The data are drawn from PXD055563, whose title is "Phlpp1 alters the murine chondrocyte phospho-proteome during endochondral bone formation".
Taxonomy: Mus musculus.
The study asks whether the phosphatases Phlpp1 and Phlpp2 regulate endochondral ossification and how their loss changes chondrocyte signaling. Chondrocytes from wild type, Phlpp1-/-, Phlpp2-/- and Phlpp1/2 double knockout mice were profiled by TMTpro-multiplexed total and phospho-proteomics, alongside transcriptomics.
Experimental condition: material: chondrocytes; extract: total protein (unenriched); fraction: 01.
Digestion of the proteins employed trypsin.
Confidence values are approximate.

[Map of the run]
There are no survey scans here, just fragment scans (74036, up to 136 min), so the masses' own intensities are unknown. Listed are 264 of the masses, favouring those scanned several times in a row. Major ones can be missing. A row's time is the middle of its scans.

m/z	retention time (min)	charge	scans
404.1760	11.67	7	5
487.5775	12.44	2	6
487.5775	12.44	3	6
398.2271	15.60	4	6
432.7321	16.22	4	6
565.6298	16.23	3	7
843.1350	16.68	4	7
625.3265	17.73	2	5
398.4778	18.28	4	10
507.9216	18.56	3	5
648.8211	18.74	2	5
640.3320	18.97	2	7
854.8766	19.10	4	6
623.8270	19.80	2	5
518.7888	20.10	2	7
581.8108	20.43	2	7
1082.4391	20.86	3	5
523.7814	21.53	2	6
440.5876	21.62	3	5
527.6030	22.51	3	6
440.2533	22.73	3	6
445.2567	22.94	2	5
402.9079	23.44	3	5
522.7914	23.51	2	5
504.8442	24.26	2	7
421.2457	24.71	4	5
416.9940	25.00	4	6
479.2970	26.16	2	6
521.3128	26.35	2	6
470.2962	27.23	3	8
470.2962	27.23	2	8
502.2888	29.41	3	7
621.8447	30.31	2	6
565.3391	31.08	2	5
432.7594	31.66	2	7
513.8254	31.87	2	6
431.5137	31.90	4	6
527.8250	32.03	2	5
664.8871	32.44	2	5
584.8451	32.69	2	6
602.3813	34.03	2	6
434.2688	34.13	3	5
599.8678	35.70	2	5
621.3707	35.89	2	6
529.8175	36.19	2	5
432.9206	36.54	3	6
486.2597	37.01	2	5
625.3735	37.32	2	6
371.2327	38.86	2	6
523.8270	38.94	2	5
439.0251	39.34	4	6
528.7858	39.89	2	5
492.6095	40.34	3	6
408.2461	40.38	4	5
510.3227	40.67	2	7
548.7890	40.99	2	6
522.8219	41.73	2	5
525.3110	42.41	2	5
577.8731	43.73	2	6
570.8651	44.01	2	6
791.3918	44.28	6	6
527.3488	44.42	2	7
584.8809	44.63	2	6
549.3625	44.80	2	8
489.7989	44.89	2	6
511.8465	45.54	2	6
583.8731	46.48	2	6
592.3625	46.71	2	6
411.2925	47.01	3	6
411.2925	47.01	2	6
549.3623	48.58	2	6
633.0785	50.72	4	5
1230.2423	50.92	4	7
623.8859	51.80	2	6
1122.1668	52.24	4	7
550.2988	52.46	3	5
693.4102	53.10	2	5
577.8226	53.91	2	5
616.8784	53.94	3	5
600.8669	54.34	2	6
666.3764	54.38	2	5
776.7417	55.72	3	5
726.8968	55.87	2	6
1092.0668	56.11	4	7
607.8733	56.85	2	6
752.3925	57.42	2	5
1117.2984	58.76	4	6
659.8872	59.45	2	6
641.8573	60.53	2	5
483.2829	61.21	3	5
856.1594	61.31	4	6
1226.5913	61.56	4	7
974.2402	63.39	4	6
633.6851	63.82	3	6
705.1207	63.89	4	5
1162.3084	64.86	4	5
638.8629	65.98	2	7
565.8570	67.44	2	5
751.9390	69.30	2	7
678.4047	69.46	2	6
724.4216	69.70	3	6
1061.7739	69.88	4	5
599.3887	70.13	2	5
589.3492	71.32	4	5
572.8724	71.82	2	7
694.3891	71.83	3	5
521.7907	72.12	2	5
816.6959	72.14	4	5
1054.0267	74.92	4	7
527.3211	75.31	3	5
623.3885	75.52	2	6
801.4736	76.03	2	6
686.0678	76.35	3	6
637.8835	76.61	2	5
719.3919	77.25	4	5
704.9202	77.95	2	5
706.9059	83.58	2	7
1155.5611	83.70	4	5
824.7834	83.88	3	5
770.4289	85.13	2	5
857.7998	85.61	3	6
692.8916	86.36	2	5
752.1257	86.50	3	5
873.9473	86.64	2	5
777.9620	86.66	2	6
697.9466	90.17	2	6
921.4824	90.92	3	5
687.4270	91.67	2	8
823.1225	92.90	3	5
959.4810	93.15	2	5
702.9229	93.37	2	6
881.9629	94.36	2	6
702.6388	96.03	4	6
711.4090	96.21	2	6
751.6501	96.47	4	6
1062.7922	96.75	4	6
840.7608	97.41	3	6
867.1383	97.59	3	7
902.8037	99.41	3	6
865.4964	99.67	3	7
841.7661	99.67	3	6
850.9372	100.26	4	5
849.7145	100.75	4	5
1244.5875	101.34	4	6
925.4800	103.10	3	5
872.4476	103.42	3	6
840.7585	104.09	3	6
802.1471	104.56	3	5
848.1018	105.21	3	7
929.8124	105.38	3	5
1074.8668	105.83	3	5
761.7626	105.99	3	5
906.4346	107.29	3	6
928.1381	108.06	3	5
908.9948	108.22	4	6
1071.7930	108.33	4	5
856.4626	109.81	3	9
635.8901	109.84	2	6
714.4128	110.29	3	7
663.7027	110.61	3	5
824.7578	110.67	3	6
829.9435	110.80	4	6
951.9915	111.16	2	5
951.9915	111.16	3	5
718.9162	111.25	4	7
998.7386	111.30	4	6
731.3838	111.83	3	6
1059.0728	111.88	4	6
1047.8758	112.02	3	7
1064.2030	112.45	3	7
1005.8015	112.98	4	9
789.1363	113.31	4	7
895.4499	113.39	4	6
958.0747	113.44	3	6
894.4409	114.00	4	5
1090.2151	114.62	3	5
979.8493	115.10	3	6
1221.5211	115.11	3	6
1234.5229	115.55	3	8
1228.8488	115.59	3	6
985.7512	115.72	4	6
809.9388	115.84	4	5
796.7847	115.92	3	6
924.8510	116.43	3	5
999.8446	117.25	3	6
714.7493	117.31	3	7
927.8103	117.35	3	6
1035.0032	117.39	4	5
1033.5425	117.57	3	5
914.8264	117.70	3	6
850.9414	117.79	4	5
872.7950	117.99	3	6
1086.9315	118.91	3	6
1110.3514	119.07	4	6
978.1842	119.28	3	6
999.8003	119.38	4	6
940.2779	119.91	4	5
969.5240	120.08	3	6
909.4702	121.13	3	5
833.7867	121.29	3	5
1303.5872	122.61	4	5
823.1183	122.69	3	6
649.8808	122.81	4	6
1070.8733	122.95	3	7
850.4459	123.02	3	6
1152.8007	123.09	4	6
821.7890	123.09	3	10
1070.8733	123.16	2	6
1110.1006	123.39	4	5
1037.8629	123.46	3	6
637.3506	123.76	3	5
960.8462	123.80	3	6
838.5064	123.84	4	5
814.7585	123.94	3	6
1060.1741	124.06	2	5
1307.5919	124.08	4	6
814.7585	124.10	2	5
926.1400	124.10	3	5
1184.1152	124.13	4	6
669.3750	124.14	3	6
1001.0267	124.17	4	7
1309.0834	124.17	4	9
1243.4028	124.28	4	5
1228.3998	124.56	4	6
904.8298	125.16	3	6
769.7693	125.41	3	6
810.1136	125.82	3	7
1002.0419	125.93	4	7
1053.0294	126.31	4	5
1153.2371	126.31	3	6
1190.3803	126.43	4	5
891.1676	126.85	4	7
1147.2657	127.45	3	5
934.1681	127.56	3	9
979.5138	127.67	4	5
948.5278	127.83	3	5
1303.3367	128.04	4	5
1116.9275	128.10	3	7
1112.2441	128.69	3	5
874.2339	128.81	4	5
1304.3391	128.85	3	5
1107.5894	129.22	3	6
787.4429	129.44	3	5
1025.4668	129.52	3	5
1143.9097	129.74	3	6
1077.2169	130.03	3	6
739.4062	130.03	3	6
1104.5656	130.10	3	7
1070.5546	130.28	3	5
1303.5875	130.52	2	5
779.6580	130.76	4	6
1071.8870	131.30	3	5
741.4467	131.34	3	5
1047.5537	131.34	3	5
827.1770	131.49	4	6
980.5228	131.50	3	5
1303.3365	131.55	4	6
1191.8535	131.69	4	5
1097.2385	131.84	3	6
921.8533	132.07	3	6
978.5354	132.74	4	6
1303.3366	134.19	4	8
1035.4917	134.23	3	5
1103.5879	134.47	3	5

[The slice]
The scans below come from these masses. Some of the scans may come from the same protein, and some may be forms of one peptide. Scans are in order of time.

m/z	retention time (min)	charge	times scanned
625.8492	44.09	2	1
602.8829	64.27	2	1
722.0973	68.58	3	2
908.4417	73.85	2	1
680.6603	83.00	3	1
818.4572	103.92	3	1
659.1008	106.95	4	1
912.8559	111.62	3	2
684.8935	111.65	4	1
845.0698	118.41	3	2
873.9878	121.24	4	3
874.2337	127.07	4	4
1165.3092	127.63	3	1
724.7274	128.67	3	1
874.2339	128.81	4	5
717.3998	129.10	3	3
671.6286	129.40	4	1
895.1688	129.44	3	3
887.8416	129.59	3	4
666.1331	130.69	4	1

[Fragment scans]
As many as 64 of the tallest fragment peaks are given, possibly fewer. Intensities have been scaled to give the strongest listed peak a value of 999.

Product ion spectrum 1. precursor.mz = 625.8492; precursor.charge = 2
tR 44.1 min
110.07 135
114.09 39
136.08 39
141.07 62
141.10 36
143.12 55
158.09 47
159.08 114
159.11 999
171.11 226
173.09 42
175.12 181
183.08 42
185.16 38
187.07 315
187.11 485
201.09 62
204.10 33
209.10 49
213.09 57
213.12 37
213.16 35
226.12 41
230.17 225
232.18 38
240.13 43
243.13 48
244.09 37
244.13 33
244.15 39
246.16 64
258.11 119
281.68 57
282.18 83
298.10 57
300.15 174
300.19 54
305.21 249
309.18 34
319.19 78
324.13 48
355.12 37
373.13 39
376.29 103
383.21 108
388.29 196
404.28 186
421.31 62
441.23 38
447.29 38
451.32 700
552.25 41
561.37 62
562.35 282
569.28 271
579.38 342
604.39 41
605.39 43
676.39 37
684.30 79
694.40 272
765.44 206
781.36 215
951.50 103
Match: SVLGEADQK[+304.2071] [very strong, 99%]
Source protein: Alanine--tRNA ligase, cytoplasmic (Aars1, Q8BGQ7)
Labelled peaks: 451.32 -> y1 +K[+304.2071]; 579.38 -> y2 +Q; 694.40 -> y3 +D; 765.44 -> y4 +A; 951.50 -> y6 +GE; 187.11 -> b2 +SV; 300.19 -> b3 +L; 561.37 -> y2-H2O; 562.35 -> y2-NH3; 676.39 -> y3-H2O; 282.18 -> b3-H2O; 159.11 -> a2; 143.12 -> int(LG-CO); 159.08 -> int(GE-CO); 171.11 -> int(LG); 173.09 -> int(EA-CO); 183.08 -> int(EA-H2O); 185.16 -> int(VL-CO); 187.07 -> int(GE); 201.09 -> int(EA); 213.16 -> int(VL); 244.09 -> int(DQ); 258.11 -> int(GEA); 300.15 -> int(LGE); 373.13 -> int(GEAD); 305.21 -> intact tag

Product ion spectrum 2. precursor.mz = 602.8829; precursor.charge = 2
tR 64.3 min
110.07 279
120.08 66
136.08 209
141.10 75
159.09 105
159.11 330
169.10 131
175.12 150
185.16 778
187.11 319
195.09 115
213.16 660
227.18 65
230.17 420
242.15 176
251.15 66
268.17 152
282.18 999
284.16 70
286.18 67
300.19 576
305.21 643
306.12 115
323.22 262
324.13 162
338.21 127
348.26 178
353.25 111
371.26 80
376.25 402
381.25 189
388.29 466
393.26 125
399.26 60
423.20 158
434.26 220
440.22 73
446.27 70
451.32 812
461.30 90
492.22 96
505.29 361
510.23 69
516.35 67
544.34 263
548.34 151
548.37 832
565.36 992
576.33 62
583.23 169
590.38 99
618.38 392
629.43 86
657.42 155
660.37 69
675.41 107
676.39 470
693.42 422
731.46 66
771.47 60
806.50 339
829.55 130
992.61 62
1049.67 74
Match: LVSVLQNK[+304.2071] [very strong, 99%]
Source protein: Alanine--tRNA ligase, cytoplasmic (Aars1, Q8BGQ7)
Labelled peaks: 451.32 -> y1 +K[+304.2071]; 565.36 -> y2 +N; 693.42 -> y3 +Q; 806.50 -> y4 +L; 992.61 -> y6 +SV; 213.16 -> b2 +LV; 300.19 -> b3 +S; 399.26 -> b4 +V; 548.34 -> y2-NH3; 675.41 -> y3-H2O; 676.39 -> y3-NH3; 282.18 -> b3-H2O; 381.25 -> b4-H2O; 185.16 -> a2; 371.26 -> a4; 159.11 -> int(VS-CO); 169.10 -> int(VS-H2O); 187.11 -> int(VS); 242.15 -> int(LQ); 268.17 -> int(VSV-H2O); 286.18 -> int(VSV); 305.21 -> intact tag

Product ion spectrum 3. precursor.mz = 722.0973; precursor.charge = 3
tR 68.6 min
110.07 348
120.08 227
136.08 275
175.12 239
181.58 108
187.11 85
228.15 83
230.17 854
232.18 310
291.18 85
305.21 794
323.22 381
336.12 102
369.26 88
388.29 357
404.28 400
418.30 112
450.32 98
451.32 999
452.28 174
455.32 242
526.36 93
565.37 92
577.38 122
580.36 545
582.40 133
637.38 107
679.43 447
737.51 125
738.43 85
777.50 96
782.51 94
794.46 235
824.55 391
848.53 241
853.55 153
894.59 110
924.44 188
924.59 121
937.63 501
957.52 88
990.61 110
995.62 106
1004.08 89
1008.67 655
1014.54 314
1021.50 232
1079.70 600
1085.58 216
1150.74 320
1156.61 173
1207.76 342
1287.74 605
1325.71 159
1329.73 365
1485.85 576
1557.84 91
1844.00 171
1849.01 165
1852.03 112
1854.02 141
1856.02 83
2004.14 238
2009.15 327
Match: [+304.2071]-K[+304.2071]SLAAAGYDVEK[+304.2071] [very strong, 99%]
Source protein: Histone H1.1 (H1-1, P43275)
Labelled peaks: 451.32 -> y1 +K[+304.2071]; 580.36 -> y2 +E; 679.43 -> y3 +V; 794.46 -> y4 +D; 957.52 -> y5 +Y; 1014.54 -> y6 +G; 1085.58 -> y7 +A; 1156.61 -> y8 +A; 737.51 -> b1 +[+304.2071]-K[+304.2071]; 369.26 -> b1 2+; 824.55 -> b2 +S; 937.63 -> b3 +L; 1008.67 -> b4 +A; 1079.70 -> b5 +A; 1150.74 -> b6 +A; 1207.76 -> b7 +G; 1485.85 -> b9 +YD; 336.12 -> int(GYD); 136.08 -> imm. Y; 305.21 -> intact tag

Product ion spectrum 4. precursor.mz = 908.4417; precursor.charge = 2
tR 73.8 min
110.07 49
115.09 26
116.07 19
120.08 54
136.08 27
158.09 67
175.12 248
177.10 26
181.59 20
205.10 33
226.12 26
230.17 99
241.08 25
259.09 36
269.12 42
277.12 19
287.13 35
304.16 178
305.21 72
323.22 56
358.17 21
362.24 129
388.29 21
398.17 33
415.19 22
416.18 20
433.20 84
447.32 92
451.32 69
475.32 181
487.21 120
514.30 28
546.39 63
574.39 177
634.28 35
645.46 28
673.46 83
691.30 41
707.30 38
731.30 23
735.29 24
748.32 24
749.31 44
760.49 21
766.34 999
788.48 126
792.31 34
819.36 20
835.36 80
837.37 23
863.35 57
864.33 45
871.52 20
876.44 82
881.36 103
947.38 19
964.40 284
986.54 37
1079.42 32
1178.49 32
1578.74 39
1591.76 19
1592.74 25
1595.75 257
Match: [+304.2071]-GLVVDM[+15.9949]N[+0.9840]GFEEER [very strong, 99%]
Source protein: Alanine--tRNA ligase, cytoplasmic (Aars1, Q8BGQ7)
Labelled peaks: 175.12 -> y1 +R; 304.16 -> y2 +E; 433.20 -> y3 +E; 766.34 -> y6 +GFE; 881.36 -> y7 +N[+0.9840]; 362.24 -> b1 +[+304.2071]-G; 475.32 -> b2 +L; 574.39 -> b3 +V; 673.46 -> b4 +V; 788.48 -> b5 +D; 158.09 -> y1-NH3; 287.13 -> y2-NH3; 415.19 -> y3-H2O; 416.18 -> y3-NH3; 691.30 -> y5-H2O; 748.32 -> y6-H2O; 749.31 -> y6-NH3; 863.35 -> y7-H2O; 864.33 -> y7-NH3; 964.40 -> y8-CH4SO; 1079.42 -> y9-CH4SO; 1178.49 -> y10-CH4SO; 871.52 -> b6-CH4SO; 986.54 -> b7-CH4SO; 447.32 -> a2; 546.39 -> a3; 645.46 -> a4; 760.49 -> a5; 876.44 -> prec-CH4SO 2+; 177.10 -> int(GF-CO); 205.10 -> int(GF); 241.08 -> int(EE-H2O); 259.09 -> int(EE); 277.12 -> int(FE); 120.08 -> imm. F; 305.21 -> intact tag

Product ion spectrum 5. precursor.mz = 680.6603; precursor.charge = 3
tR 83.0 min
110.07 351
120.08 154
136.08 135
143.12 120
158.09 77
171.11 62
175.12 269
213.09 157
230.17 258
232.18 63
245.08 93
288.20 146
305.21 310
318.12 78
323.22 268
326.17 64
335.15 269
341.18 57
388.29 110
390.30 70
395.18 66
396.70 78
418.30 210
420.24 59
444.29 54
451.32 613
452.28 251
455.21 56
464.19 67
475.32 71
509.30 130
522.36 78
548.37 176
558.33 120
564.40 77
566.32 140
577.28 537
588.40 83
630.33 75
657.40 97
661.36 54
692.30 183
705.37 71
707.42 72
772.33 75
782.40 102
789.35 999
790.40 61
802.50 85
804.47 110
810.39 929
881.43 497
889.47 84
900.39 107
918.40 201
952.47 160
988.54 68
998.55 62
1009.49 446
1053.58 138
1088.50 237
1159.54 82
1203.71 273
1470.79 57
Match: [+304.2071]-FGGDEAAGLEPDLEC[+57.0215]R [very strong, 99%]
Source protein: Alanine--tRNA ligase, cytoplasmic (Aars1, Q8BGQ7)
Labelled peaks: 175.12 -> y1 +R; 335.15 -> y2 +C[+57.0215]; 464.19 -> y3 +E; 577.28 -> y4 +L; 692.30 -> y5 +D; 789.35 -> y6 +P; 395.18 -> y6 2+; 918.40 -> y7 +E; 1088.50 -> y9 +GL; 1159.54 -> y10 +A; 452.28 -> b1 +[+304.2071]-F; 509.30 -> b2 +G; 566.32 -> b3 +G; 810.39 -> b5 +DE; 881.43 -> b6 +A; 952.47 -> b7 +A; 1009.49 -> b8 +G; 158.09 -> y1-NH3; 318.12 -> y2-NH3; 772.33 -> y6-NH3; 900.39 -> y7-H2O; 782.40 -> a5; 143.12 -> int(GL-CO); 171.11 -> int(GL); 213.09 -> int(PD); 245.08 -> int(DE); 326.17 -> int(PDL); 455.21 -> int(LEPD); 120.08 -> imm. F; 305.21 -> intact tag

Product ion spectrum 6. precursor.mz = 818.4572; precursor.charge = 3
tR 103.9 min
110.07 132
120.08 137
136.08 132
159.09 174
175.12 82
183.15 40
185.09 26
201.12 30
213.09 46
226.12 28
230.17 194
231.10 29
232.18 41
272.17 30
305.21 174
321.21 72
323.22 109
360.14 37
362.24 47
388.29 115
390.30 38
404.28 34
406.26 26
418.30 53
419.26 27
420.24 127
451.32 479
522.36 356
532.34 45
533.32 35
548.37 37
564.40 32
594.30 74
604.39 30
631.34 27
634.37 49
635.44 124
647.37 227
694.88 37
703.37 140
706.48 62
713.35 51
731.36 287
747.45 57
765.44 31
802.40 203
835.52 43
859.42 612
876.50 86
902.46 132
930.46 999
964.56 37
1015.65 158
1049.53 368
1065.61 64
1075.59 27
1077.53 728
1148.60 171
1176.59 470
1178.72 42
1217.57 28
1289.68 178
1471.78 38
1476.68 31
Match: [+304.2071]-N[+0.9840]SSHAGAFVIVTEEAIAK[+304.2071] [very strong, 98%]
Source protein: Alanine--tRNA ligase, cytoplasmic (Aars1, Q8BGQ7)
Labelled peaks: 451.32 -> y1 +K[+304.2071]; 522.36 -> y2 +A; 635.44 -> y3 +I; 706.48 -> y4 +A; 835.52 -> y5 +E; 964.56 -> y6 +E; 1065.61 -> y7 +T; 420.24 -> b1 +[+304.2071]-N[+0.9840]; 594.30 -> b3 +SS; 731.36 -> b4 +H; 802.40 -> b5 +A; 859.42 -> b6 +G; 930.46 -> b7 +A; 1077.53 -> b8 +F; 1176.59 -> b9 +V; 1289.68 -> b10 +I; 694.88 -> b11 2+ +V; 713.35 -> b4-H2O; 1471.78 -> b12-H2O; 703.37 -> a4; 902.46 -> a7; 1049.53 -> a8; 1148.60 -> a9; 201.12 -> int(VT); 213.09 -> int(TE-H2O); 231.10 -> int(TE); 360.14 -> int(TEE); 110.07 -> imm. H; 120.08 -> imm. F; 305.21 -> intact tag

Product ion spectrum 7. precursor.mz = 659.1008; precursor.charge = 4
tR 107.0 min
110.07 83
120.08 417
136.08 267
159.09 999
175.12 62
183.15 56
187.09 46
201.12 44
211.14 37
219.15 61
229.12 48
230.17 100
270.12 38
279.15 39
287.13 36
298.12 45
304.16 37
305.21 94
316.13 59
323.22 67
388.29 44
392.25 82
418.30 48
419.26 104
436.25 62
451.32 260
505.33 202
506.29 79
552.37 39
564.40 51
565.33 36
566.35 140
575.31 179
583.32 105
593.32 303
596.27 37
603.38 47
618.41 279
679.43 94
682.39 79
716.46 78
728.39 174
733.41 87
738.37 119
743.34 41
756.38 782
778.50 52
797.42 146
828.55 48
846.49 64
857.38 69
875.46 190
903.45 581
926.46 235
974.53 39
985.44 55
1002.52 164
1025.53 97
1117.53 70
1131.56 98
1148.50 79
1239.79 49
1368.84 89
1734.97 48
Match: [+304.2071]-MFVDEVVTGQEC[+57.0215]GVVLDK[+304.2071] [very strong, 99%]
Source protein: Alanine--tRNA ligase, cytoplasmic (Aars1, Q8BGQ7)
Labelled peaks: 451.32 -> y1 +K[+304.2071]; 566.35 -> y2 +D; 679.43 -> y3 +L; 778.50 -> y4 +V; 436.25 -> b1 +[+304.2071]-M; 583.32 -> b2 +F; 682.39 -> b3 +V; 797.42 -> b4 +D; 926.46 -> b5 +E; 1025.53 -> b6 +V; 287.13 -> int(TGQ); 120.08 -> imm. F; 305.21 -> intact tag

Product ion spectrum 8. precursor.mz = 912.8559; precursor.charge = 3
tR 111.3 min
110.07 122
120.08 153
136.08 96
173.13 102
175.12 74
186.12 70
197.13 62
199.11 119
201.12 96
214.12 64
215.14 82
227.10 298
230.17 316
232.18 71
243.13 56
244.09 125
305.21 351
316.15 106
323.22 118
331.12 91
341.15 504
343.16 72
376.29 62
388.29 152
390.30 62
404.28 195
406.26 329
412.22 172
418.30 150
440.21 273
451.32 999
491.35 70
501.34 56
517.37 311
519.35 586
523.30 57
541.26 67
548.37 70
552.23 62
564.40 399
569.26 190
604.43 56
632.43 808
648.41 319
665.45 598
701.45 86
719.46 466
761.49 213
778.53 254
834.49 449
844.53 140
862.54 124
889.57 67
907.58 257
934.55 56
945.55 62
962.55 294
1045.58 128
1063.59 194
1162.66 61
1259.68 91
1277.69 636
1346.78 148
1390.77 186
Match: [+304.2071]-TILSN[+0.9840]QTVDIPENVEITLK[+304.2071] [very strong, 99%]
Source protein: Large ribosomal subunit protein uL6 (Rpl9, P51410)
Labelled peaks: 451.32 -> y1 +K[+304.2071]; 564.40 -> y2 +L; 665.45 -> y3 +T; 778.53 -> y4 +I; 907.58 -> y5 +E; 1346.78 -> y9; 406.26 -> b1 +[+304.2071]-T; 519.35 -> b2 +I; 632.43 -> b3 +L; 719.46 -> b4 +S; 834.49 -> b5 +N[+0.9840]; 962.55 -> b6 +Q; 1063.59 -> b7 +T; 1162.66 -> b8 +V; 1277.69 -> b9 +D; 1390.77 -> b10 +I; 889.57 -> y5-H2O; 501.34 -> b2-H2O; 701.45 -> b4-H2O; 1045.58 -> b7-H2O; 1259.68 -> b9-H2O; 491.35 -> a2; 604.43 -> a3; 934.55 -> a6; 173.13 -> int(LS-CO); 186.12 -> int(NV-CO); 197.13 -> int(IT-H2O); 199.11 -> int(PE-CO); 201.12 -> int(LS); 214.12 -> int(NV); 215.14 -> int(IT); 227.10 -> int(PE); 243.13 -> int(EI); 244.09 -> int(N[+0.9840]Q); 316.15 -> int(LSN[+0.9840]); 331.12 -> int(SN[+0.9840]Q); 341.15 -> int(PEN); 343.16 -> int(ENV); 440.21 -> int(PENV); 569.26 -> int(PENVE); 305.21 -> intact tag

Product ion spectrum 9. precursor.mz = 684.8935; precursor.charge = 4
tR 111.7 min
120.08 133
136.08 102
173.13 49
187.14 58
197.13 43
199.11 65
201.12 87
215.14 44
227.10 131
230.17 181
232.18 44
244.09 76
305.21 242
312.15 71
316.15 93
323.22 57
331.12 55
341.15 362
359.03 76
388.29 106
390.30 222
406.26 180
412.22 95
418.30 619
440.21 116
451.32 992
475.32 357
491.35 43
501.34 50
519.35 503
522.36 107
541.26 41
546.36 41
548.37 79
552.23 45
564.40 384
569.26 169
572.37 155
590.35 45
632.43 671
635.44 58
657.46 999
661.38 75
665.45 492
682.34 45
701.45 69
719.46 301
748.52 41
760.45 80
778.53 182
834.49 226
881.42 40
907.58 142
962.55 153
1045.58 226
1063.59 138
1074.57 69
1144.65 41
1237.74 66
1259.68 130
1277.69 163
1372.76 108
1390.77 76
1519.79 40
The same neutral mass as scan 8, in a different charge state and at about the same time. The peaks in common include that scan's b7, b9, b10, y1, y2, y3, y4 and y5.
Match: [+304.2071]-TILSN[+0.9840]QTVDIPENVEITLK[+304.2071] [very strong, 99%]
Source protein: Large ribosomal subunit protein uL6 (Rpl9, P51410)
Labelled peaks: 451.32 -> y1 +K[+304.2071]; 564.40 -> y2 +L; 665.45 -> y3 +T; 778.53 -> y4 +I; 907.58 -> y5 +E; 406.26 -> b1 +[+304.2071]-T; 519.35 -> b2 +I; 632.43 -> b3 +L; 719.46 -> b4 +S; 834.49 -> b5 +N[+0.9840]; 962.55 -> b6 +Q; 1063.59 -> b7 +T; 1277.69 -> b9 +VD; 1390.77 -> b10 +I; 501.34 -> b2-H2O; 701.45 -> b4-H2O; 1045.58 -> b7-H2O; 1144.65 -> b8-H2O; 1259.68 -> b9-H2O; 1372.76 -> b10-H2O; 491.35 -> a2; 173.13 -> int(LS-CO); 187.14 -> int(IT-CO); 197.13 -> int(IT-H2O); 199.11 -> int(PE-CO); 201.12 -> int(LS); 215.14 -> int(IT); 227.10 -> int(PE); 244.09 -> int(N[+0.9840]Q); 316.15 -> int(LSN[+0.9840]); 331.12 -> int(SN[+0.9840]Q); 341.15 -> int(PEN); 440.21 -> int(PENV); 569.26 -> int(PENVE); 682.34 -> int(PENVEI); 305.21 -> intact tag

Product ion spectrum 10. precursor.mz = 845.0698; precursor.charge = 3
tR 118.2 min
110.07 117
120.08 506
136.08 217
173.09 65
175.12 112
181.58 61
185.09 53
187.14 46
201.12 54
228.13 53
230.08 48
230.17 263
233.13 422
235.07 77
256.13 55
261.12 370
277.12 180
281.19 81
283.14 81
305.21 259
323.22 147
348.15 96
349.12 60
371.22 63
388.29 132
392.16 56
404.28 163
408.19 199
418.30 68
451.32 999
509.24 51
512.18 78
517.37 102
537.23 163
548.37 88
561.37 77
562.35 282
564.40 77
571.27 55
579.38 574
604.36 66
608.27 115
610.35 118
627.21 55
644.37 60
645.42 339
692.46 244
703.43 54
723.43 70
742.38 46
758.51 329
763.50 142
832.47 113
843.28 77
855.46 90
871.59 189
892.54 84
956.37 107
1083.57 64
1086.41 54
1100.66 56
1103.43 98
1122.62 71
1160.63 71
Match: M[+15.9949]SNYDTDLFMPYFEAIQK[+304.2071] [very strong, 99%]
Source protein: Alanine--tRNA ligase, cytoplasmic (Aars1, Q8BGQ7)
Labelled peaks: 451.32 -> y1 +K[+304.2071]; 579.38 -> y2 +Q; 692.46 -> y3 +I; 763.50 -> y4 +A; 892.54 -> y5 +E; 235.07 -> b2 +M[+15.9949]S; 349.12 -> b3 +N; 512.18 -> b4 +Y; 627.21 -> b5 +D; 843.28 -> b7 +TD; 956.37 -> b8 +L; 1103.43 -> b9 +F; 561.37 -> y2-H2O; 562.35 -> y2-NH3; 1086.41 -> b9-NH3; 348.15 -> int(FEA); 392.16 -> int(MPY); 408.19 -> int(PYF); 537.23 -> int(PYFE); 608.27 -> int(PYFEA); 120.08 -> imm. F; 136.08 -> imm. Y; 305.21 -> intact tag

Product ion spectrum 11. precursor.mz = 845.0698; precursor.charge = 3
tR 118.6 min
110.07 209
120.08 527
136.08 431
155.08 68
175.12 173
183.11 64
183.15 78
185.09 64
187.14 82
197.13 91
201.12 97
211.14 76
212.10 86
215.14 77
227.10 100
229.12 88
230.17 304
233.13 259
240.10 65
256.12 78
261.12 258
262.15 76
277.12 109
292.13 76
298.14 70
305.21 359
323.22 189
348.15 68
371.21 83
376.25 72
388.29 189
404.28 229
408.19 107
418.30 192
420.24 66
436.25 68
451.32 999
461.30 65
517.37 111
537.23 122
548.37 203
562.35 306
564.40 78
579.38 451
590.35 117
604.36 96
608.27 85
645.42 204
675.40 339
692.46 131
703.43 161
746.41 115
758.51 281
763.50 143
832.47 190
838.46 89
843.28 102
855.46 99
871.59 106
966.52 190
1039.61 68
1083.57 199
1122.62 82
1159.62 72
The same precursor as scan 10 and at about the same time. Shared peaks include scan 10's b7, y1, y2, y3 and y4.
Match: M[+15.9949]SNYDTDLFMPYFEAIQK[+304.2071] [moderate, 80%] or MSNYDTDLFM[+15.9949]PYFEAIQK[+304.2071] [very weak, 5%]
The peaks do not settle the modification site.
Source protein: Alanine--tRNA ligase, cytoplasmic (Aars1, Q8BGQ7)
Labelled peaks (top candidate): 451.32 -> y1 +K[+304.2071]; 579.38 -> y2 +Q; 692.46 -> y3 +I; 763.50 -> y4 +A; 1039.61 -> y6 +FE; 843.28 -> b7; 562.35 -> y2-NH3; 348.15 -> int(FEA); 408.19 -> int(PYF); 537.23 -> int(PYFE); 608.27 -> int(PYFEA); 120.08 -> imm. F; 136.08 -> imm. Y; 305.21 -> intact tag

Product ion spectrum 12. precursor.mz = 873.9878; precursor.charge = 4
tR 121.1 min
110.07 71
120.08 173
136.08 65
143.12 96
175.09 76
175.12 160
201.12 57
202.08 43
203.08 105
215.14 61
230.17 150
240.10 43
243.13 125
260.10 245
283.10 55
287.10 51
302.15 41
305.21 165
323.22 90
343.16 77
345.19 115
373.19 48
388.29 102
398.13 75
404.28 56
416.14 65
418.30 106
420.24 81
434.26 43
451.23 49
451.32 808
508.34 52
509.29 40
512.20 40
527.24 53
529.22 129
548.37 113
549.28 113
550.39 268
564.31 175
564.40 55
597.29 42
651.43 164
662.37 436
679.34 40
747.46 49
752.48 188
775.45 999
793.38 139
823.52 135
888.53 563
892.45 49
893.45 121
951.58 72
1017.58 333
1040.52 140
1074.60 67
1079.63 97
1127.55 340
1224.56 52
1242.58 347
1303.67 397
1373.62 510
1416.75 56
Match: [+304.2071]-DELILEGNDIELVSNSAALIQQATTVK[+304.2071] [very strong, 99%]
Source protein: Large ribosomal subunit protein uL6 (Rpl9, P51410)
Labelled peaks: 451.32 -> y1 +K[+304.2071]; 550.39 -> y2 +V; 651.43 -> y3 +T; 752.48 -> y4 +T; 823.52 -> y5 +A; 951.58 -> y6 +Q; 1079.63 -> y7 +Q; 420.24 -> b1 +[+304.2071]-D; 549.28 -> b2 +E; 662.37 -> b3 +L; 775.45 -> b4 +I; 888.53 -> b5 +L; 1017.58 -> b6 +E; 1074.60 -> b7 +G; 1303.67 -> b9 +ND; 1416.75 -> b10 +I; 747.46 -> a4; 201.12 -> int(TV); 202.08 -> int(SN); 215.14 -> int(EL-CO); 243.13 -> int(EL); 287.10 -> int(GND); 416.14 -> int(EGND); 305.21 -> intact tag

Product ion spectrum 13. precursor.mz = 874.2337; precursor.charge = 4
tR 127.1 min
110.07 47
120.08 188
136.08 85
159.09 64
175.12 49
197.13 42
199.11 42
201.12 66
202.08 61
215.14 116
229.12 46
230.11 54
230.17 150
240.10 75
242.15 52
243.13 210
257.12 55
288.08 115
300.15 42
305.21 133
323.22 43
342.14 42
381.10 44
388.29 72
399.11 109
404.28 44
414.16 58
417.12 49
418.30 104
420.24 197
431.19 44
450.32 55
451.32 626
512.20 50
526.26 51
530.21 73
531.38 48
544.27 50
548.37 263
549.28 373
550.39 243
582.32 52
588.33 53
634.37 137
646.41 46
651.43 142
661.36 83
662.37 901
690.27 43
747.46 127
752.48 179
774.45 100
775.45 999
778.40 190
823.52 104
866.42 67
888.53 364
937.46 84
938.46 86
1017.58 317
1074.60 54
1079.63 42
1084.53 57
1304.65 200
Compared with scan 12, this peptide measures about 0.98 Da heavier. The peaks in common include that scan's b6, b7, y1, y2, y3, y4, y5 and y7. Shifted by that mass: that scan's b9 to 1304.65.
Match: [+304.2071]-DELILEGN[+0.9840]DIELVSNSAALIQQATTVK[+304.2071] [strong, 95%]
Source protein: Large ribosomal subunit protein uL6 (Rpl9, P51410)
Labelled peaks: 451.32 -> y1 +K[+304.2071]; 550.39 -> y2 +V; 651.43 -> y3 +T; 752.48 -> y4 +T; 823.52 -> y5 +A; 1079.63 -> y7 +QQ; 420.24 -> b1 +[+304.2071]-D; 549.28 -> b2 +E; 662.37 -> b3 +L; 775.45 -> b4 +I; 888.53 -> b5 +L; 1017.58 -> b6 +E; 1074.60 -> b7 +G; 1304.65 -> b9 +N[+0.9840]D; 634.37 -> a3; 747.46 -> a4; 201.12 -> int(TV); 202.08 -> int(SN); 215.14 -> int(EL-CO); 229.12 -> int(DI); 230.11 -> int(SAA); 242.15 -> int(IQ); 243.13 -> int(EL); 257.12 -> int(QQ); 288.08 -> int(GN[+0.9840]D); 300.15 -> int(LEG); 417.12 -> int(EGN[+0.9840]D); 305.21 -> intact tag

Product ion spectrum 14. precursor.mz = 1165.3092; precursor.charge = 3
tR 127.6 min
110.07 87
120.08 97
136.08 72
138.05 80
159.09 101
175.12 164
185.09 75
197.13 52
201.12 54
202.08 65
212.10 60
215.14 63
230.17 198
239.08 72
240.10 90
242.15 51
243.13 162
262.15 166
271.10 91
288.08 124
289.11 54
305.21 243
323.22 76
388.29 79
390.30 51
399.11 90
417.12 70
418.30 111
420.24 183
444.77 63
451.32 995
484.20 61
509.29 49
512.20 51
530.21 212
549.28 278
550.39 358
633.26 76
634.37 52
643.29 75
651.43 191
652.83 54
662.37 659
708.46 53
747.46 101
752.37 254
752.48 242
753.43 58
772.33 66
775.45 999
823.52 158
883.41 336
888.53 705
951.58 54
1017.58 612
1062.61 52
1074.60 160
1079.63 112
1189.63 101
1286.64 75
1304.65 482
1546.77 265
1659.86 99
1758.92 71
Same neutral mass as scan 13, in a different charge state. The peaks in common include that scan's b7, b9, y1, y2, y3, y4, y5 and y7.
Match: [+304.2071]-DELILEGN[+0.9840]DIELVSNSAALIQQATTVK[+304.2071] [very strong, 99%]
Source protein: Large ribosomal subunit protein uL6 (Rpl9, P51410)
Labelled peaks: 451.32 -> y1 +K[+304.2071]; 550.39 -> y2 +V; 651.43 -> y3 +T; 752.48 -> y4 +T; 823.52 -> y5 +A; 951.58 -> y6 +Q; 1079.63 -> y7 +Q; 420.24 -> b1 +[+304.2071]-D; 549.28 -> b2 +E; 662.37 -> b3 +L; 775.45 -> b4 +I; 888.53 -> b5 +L; 1017.58 -> b6 +E; 1074.60 -> b7 +G; 1189.63 -> b8 +N[+0.9840]; 1304.65 -> b9 +D; 1546.77 -> b11 +IE; 1659.86 -> b12 +L; 1758.92 -> b13 +V; 1062.61 -> y7-NH3; 1286.64 -> b9-H2O; 634.37 -> a3; 747.46 -> a4; 201.12 -> int(TV); 202.08 -> int(SN); 215.14 -> int(EL-CO); 242.15 -> int(IQ); 243.13 -> int(EL); 271.10 -> int(SNS-H2O); 288.08 -> int(GN[+0.9840]D); 289.11 -> int(SNS); 417.12 -> int(EGN[+0.9840]D); 305.21 -> intact tag

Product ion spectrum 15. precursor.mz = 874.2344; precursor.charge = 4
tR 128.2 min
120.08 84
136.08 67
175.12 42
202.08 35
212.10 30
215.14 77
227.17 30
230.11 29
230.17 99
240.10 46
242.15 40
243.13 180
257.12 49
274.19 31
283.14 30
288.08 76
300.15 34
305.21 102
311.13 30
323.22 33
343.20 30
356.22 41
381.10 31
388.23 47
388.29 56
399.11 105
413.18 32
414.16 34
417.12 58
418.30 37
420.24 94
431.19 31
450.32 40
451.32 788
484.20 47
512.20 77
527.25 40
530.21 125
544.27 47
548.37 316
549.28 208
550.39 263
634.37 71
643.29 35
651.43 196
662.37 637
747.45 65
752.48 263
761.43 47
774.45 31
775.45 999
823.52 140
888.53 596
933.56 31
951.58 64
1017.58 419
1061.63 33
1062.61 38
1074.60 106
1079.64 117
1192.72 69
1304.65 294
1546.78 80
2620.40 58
The same neutral mass as scan 14, at another charge. Recurring here: scan 14's b11, y1, y2, y3, y4, y5, y6 and y7.
Match: [+304.2071]-DELILEGN[+0.9840]DIELVSNSAALIQQATTVK[+304.2071] [strong, 95%]
Source protein: Large ribosomal subunit protein uL6 (Rpl9, P51410)
Labelled peaks: 451.32 -> y1 +K[+304.2071]; 550.39 -> y2 +V; 651.43 -> y3 +T; 752.48 -> y4 +T; 823.52 -> y5 +A; 951.58 -> y6 +Q; 1079.64 -> y7 +Q; 1192.72 -> y8 +I; 420.24 -> b1 +[+304.2071]-D; 549.28 -> b2 +E; 662.37 -> b3 +L; 775.45 -> b4 +I; 888.53 -> b5 +L; 1017.58 -> b6 +E; 1074.60 -> b7 +G; 1304.65 -> b9 +N[+0.9840]D; 1546.78 -> b11 +IE; 933.56 -> y6-H2O; 1061.63 -> y7-H2O; 1062.61 -> y7-NH3; 634.37 -> a3; 747.45 -> a4; 202.08 -> int(SN); 212.10 -> int(SAA-H2O); 215.14 -> int(EL-CO); 227.17 -> int(LI); 230.11 -> int(SAA); 242.15 -> int(IQ); 243.13 -> int(EL); 257.12 -> int(QQ); 288.08 -> int(GN[+0.9840]D); 343.20 -> int(SAAL); 356.22 -> int(ELI); 417.12 -> int(EGN[+0.9840]D); 305.21 -> intact tag

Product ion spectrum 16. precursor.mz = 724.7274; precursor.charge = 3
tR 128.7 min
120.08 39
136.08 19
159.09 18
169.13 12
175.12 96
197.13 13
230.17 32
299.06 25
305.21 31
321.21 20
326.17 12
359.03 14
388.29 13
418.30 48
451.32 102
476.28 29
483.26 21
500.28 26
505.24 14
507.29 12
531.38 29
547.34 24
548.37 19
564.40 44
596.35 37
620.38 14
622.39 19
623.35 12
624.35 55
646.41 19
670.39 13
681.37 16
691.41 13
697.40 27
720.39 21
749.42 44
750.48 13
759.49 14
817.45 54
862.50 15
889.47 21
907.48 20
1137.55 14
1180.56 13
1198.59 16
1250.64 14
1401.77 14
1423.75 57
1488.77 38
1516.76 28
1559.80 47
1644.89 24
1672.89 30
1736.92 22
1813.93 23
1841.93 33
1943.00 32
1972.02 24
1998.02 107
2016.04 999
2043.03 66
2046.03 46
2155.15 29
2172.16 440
Match: [+304.2071]-MALELLTQEFGIPVER and a sodium ion in place of a proton (+21.982 Da), position not fixed by the fragments [strong, 90%]
Source protein: Alanine--tRNA ligase, cytoplasmic (Aars1, Q8BGQ7)
Labelled peaks: 175.12 -> y1 +R; 500.28 -> y4 +PVE; 670.39 -> y6 +GI; 817.45 -> y7 +F; 1423.75 -> y12; 1736.92 -> y15 +ALE; 507.29 -> b2 +[+304.2071]-MA; 620.38 -> b3 +L; 749.42 -> b4 +E; 862.50 -> b5 +L; 1559.80 -> b11; 1672.89 -> b12 +I; 483.26 -> y4-NH3; 1180.56 -> y10-NH3; 1644.89 -> a12; 2172.16 -> prec; 120.08 -> imm. F; 305.21 -> intact tag

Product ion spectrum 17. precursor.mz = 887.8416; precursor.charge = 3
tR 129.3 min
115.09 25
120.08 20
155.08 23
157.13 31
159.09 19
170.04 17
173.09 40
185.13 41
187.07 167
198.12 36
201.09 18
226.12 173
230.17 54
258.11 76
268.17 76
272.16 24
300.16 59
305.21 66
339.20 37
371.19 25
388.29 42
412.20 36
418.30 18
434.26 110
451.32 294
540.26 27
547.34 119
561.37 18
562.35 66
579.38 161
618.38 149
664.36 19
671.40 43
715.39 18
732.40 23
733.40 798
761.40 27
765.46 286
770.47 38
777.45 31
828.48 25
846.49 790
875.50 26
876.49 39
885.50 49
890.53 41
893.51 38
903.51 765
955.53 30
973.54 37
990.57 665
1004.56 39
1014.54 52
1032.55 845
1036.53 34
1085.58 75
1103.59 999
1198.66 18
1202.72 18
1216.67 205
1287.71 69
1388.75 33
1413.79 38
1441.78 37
Match: [+304.2071]-EIADLGEALATAVIPQWQK[+304.2071] [very strong, 99%]
Source protein: Alanine--tRNA ligase, cytoplasmic (Aars1, Q8BGQ7)
Labelled peaks: 451.32 -> y1 +K[+304.2071]; 579.38 -> y2 +Q; 765.46 -> y3 +W; 893.51 -> y4 +Q; 990.57 -> y5 +P; 1202.72 -> y7 +VI; 434.26 -> b1 +[+304.2071]-E; 547.34 -> b2 +I; 618.38 -> b3 +A; 733.40 -> b4 +D; 846.49 -> b5 +L; 903.51 -> b6 +G; 1032.55 -> b7 +E; 1103.59 -> b8 +A; 1216.67 -> b9 +L; 1287.71 -> b10 +A; 1388.75 -> b11 +T; 561.37 -> y2-H2O; 562.35 -> y2-NH3; 875.50 -> y4-H2O; 876.49 -> y4-NH3; 973.54 -> y5-NH3; 715.39 -> b4-H2O; 828.48 -> b5-H2O; 885.50 -> b6-H2O; 1014.54 -> b7-H2O; 1085.58 -> b8-H2O; 1198.66 -> b9-H2O; 1441.78 -> b12-H2O; 1004.56 -> a7; 155.08 -> int(AT-H2O); 157.13 -> int(IA-CO); 173.09 -> int(AT); 185.13 -> int(IA); 187.07 -> int(AD); 198.12 -> int(PQ-CO); 201.09 -> int(EA); 226.12 -> int(PQ); 258.11 -> int(GEA); 272.16 -> int(TAV); 300.16 -> int(IAD); 339.20 -> int(IPQ); 371.19 -> int(LGEA); 412.20 -> int(PQW); 540.26 -> int(PQWQ); 159.09 -> imm. W; 305.21 -> intact tag

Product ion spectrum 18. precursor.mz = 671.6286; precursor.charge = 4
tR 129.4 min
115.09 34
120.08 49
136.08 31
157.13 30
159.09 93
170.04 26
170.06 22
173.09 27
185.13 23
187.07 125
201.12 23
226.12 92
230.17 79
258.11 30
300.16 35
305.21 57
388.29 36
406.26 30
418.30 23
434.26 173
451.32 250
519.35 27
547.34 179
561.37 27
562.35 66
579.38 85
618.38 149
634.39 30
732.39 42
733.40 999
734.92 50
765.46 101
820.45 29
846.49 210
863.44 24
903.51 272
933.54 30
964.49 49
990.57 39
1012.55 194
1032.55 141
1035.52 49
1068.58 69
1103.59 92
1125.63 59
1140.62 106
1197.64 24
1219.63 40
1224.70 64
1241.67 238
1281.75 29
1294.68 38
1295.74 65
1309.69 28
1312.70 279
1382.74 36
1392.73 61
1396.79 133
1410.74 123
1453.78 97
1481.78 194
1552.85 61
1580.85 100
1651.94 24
Match: no peptide assigned

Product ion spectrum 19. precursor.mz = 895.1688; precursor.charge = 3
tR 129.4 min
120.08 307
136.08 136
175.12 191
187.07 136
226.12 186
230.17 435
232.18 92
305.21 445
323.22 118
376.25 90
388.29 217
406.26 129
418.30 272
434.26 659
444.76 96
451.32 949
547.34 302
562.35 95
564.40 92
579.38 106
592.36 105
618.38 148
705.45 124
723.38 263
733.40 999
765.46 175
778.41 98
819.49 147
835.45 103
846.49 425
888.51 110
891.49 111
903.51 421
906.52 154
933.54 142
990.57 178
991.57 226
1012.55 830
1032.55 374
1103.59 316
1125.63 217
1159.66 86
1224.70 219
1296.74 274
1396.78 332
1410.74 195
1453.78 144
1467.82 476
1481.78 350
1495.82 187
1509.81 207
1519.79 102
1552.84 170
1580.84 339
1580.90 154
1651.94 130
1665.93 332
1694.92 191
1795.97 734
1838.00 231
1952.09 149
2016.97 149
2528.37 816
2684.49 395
Match: unknown

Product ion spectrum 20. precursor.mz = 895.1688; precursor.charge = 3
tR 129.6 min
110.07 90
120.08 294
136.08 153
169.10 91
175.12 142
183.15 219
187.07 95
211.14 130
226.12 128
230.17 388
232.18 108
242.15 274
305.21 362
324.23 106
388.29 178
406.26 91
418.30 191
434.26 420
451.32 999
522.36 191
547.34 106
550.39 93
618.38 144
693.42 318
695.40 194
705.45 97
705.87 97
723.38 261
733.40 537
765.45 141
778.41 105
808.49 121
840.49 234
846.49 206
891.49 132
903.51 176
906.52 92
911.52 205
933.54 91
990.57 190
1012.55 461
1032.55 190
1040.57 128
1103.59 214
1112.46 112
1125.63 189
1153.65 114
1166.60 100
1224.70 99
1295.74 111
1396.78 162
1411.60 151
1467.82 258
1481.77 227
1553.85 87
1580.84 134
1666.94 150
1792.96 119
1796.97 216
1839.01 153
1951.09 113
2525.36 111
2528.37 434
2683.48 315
Match: no peptide assigned

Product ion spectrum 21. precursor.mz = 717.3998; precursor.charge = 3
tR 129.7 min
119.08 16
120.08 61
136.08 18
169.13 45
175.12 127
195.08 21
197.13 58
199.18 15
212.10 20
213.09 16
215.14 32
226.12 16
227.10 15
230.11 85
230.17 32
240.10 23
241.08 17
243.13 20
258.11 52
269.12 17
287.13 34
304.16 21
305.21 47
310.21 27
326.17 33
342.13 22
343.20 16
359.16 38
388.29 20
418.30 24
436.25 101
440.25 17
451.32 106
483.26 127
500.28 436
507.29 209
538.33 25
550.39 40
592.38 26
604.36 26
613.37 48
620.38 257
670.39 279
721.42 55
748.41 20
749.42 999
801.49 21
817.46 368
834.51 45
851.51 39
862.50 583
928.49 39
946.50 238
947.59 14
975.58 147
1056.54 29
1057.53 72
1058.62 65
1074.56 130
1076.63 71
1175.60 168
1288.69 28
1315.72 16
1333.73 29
Against scan 16, the neutral mass is about 21.98 Da lighter. Shared peaks include that scan's b2, b3, b4, b5, y1, y4, y6 and y7.
Match: [+304.2071]-MALELLTQEFGIPVER [very strong, 99%]
Source protein: Alanine--tRNA ligase, cytoplasmic (Aars1, Q8BGQ7)
Labelled peaks: 175.12 -> y1 +R; 304.16 -> y2 +E; 500.28 -> y4 +PV; 613.37 -> y5 +I; 670.39 -> y6 +G; 817.46 -> y7 +F; 946.50 -> y8 +E; 1074.56 -> y9 +Q; 1175.60 -> y10 +T; 1288.69 -> y11 +L; 436.25 -> b1 +[+304.2071]-M; 507.29 -> b2 +A; 620.38 -> b3 +L; 749.42 -> b4 +E; 862.50 -> b5 +L; 975.58 -> b6 +L; 1076.63 -> b7 +T; 1333.73 -> b9 +QE; 287.13 -> y2-NH3; 483.26 -> y4-NH3; 928.49 -> y8-H2O; 1056.54 -> y9-H2O; 1057.53 -> y9-NH3; 1058.62 -> b7-H2O; 1315.72 -> b9-H2O; 592.38 -> a3; 721.42 -> a4; 834.51 -> a5; 947.59 -> a6; 169.13 -> int(PV-CO); 197.13 -> int(PV); 212.10 -> int(TQ-H2O); 215.14 -> int(LT); 230.11 -> int(TQ); 240.10 -> int(QE-H2O); 243.13 -> int(LE); 258.11 -> int(QE); 310.21 -> int(IPV); 326.17 -> int(PVE); 343.20 -> int(LTQ); 359.16 -> int(TQE); 120.08 -> imm. F; 305.21 -> intact tag

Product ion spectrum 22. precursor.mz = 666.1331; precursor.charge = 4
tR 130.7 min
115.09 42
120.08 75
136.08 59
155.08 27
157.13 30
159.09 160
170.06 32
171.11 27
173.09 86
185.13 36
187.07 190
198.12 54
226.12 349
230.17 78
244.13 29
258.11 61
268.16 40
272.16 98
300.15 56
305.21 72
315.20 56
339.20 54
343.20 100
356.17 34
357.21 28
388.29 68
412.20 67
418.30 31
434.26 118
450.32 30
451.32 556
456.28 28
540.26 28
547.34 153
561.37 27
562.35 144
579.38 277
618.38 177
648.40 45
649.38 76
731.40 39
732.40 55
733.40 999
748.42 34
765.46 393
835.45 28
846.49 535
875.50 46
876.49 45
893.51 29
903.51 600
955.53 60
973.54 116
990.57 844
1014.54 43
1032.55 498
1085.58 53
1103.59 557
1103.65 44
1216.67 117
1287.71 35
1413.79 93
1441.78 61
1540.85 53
Same neutral mass as scan 17, at another charge. Recurring here: scan 17's b8, b9, b10, y1, y2, y3, y4 and y5.
Match: [+304.2071]-EIADLGEALATAVIPQWQK[+304.2071] [very strong, 99%]
Source protein: Alanine--tRNA ligase, cytoplasmic (Aars1, Q8BGQ7)
Labelled peaks: 451.32 -> y1 +K[+304.2071]; 579.38 -> y2 +Q; 765.46 -> y3 +W; 893.51 -> y4 +Q; 990.57 -> y5 +P; 1103.65 -> y6 +I; 434.26 -> b1 +[+304.2071]-E; 547.34 -> b2 +I; 618.38 -> b3 +A; 733.40 -> b4 +D; 846.49 -> b5 +L; 903.51 -> b6 +G; 1032.55 -> b7 +E; 1103.59 -> b8 +A; 1216.67 -> b9 +L; 1287.71 -> b10 +A; 561.37 -> y2-H2O; 562.35 -> y2-NH3; 875.50 -> y4-H2O; 876.49 -> y4-NH3; 973.54 -> y5-NH3; 1014.54 -> b7-H2O; 1085.58 -> b8-H2O; 1441.78 -> b12-H2O; 1540.85 -> b13-H2O; 155.08 -> int(AT-H2O); 157.13 -> int(IA-CO); 171.11 -> int(LG); 173.09 -> int(AT); 185.13 -> int(IA); 187.07 -> int(AD); 198.12 -> int(PQ-CO); 226.12 -> int(PQ); 244.13 -> int(ATA); 258.11 -> int(GEA); 272.16 -> int(TAV); 300.15 -> int(IAD); 339.20 -> int(IPQ); 343.20 -> int(ATAV); 357.21 -> int(ALAT); 412.20 -> int(PQW); 540.26 -> int(PQWQ); 159.09 -> imm. W; 305.21 -> intact tag

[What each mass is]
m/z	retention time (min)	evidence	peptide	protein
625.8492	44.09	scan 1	SVLGEADQK[+304.2071]	Aars1
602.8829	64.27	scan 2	LVSVLQNK[+304.2071]	Aars1
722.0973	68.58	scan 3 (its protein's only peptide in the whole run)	[+304.2071]-K[+304.2071]SLAAAGYDVEK[+304.2071]	H1-1 (rests on one peptide)
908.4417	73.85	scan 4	[+304.2071]-GLVVDM[+15.9949]N[+0.9840]GFEEER	Aars1
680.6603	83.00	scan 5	[+304.2071]-FGGDEAAGLEPDLEC[+57.0215]R	Aars1
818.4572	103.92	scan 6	[+304.2071]-N[+0.9840]SSHAGAFVIVTEEAIAK[+304.2071]	Aars1
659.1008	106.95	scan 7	[+304.2071]-MFVDEVVTGQEC[+57.0215]GVVLDK[+304.2071]	Aars1
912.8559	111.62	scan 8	[+304.2071]-TILSN[+0.9840]QTVDIPENVEITLK[+304.2071]	Rpl9
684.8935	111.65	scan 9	[+304.2071]-TILSN[+0.9840]QTVDIPENVEITLK[+304.2071]	Rpl9
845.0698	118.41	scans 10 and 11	M[+15.9949]SNYDTDLFMPYFEAIQK[+304.2071]	Aars1
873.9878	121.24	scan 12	[+304.2071]-DELILEGNDIELVSNSAALIQQATTVK[+304.2071]	Rpl9
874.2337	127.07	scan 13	[+304.2071]-DELILEGN[+0.9840]DIELVSNSAALIQQATTVK[+304.2071]	Rpl9
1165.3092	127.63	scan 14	[+304.2071]-DELILEGN[+0.9840]DIELVSNSAALIQQATTVK[+304.2071]	Rpl9
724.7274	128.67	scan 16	[+304.2071]-MALELLTQEFGIPVER and a sodium ion in place of a proton (+21.982 Da), position not fixed by the fragments	Aars1
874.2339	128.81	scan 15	[+304.2071]-DELILEGN[+0.9840]DIELVSNSAALIQQATTVK[+304.2071]	Rpl9
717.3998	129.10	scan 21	[+304.2071]-MALELLTQEFGIPVER	Aars1
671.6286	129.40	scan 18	no label	-
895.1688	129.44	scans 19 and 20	no label	-
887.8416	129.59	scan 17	[+304.2071]-EIADLGEALATAVIPQWQK[+304.2071]	Aars1
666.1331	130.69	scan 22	[+304.2071]-EIADLGEALATAVIPQWQK[+304.2071]	Aars1

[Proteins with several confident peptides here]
- Scans 1, 2, 4, 5, 6, 7, 10, 11, 16, 17, 21 and 22: 9 peptides of Alanine--tRNA ligase, cytoplasmic (Aars1, Q8BGQ7). These scans cover residues 117-132, 138-153, 247-272, 433-445, 514-531, 617-625, 730-747 and 794-812 of its 968 residues.
- Scans 8, 9, 12, 13, 14 and 15: 2 peptides of Large ribosomal subunit protein uL6 (Rpl9, P51410). These scans cover residues 3-21 and 142-168 of its 192 residues.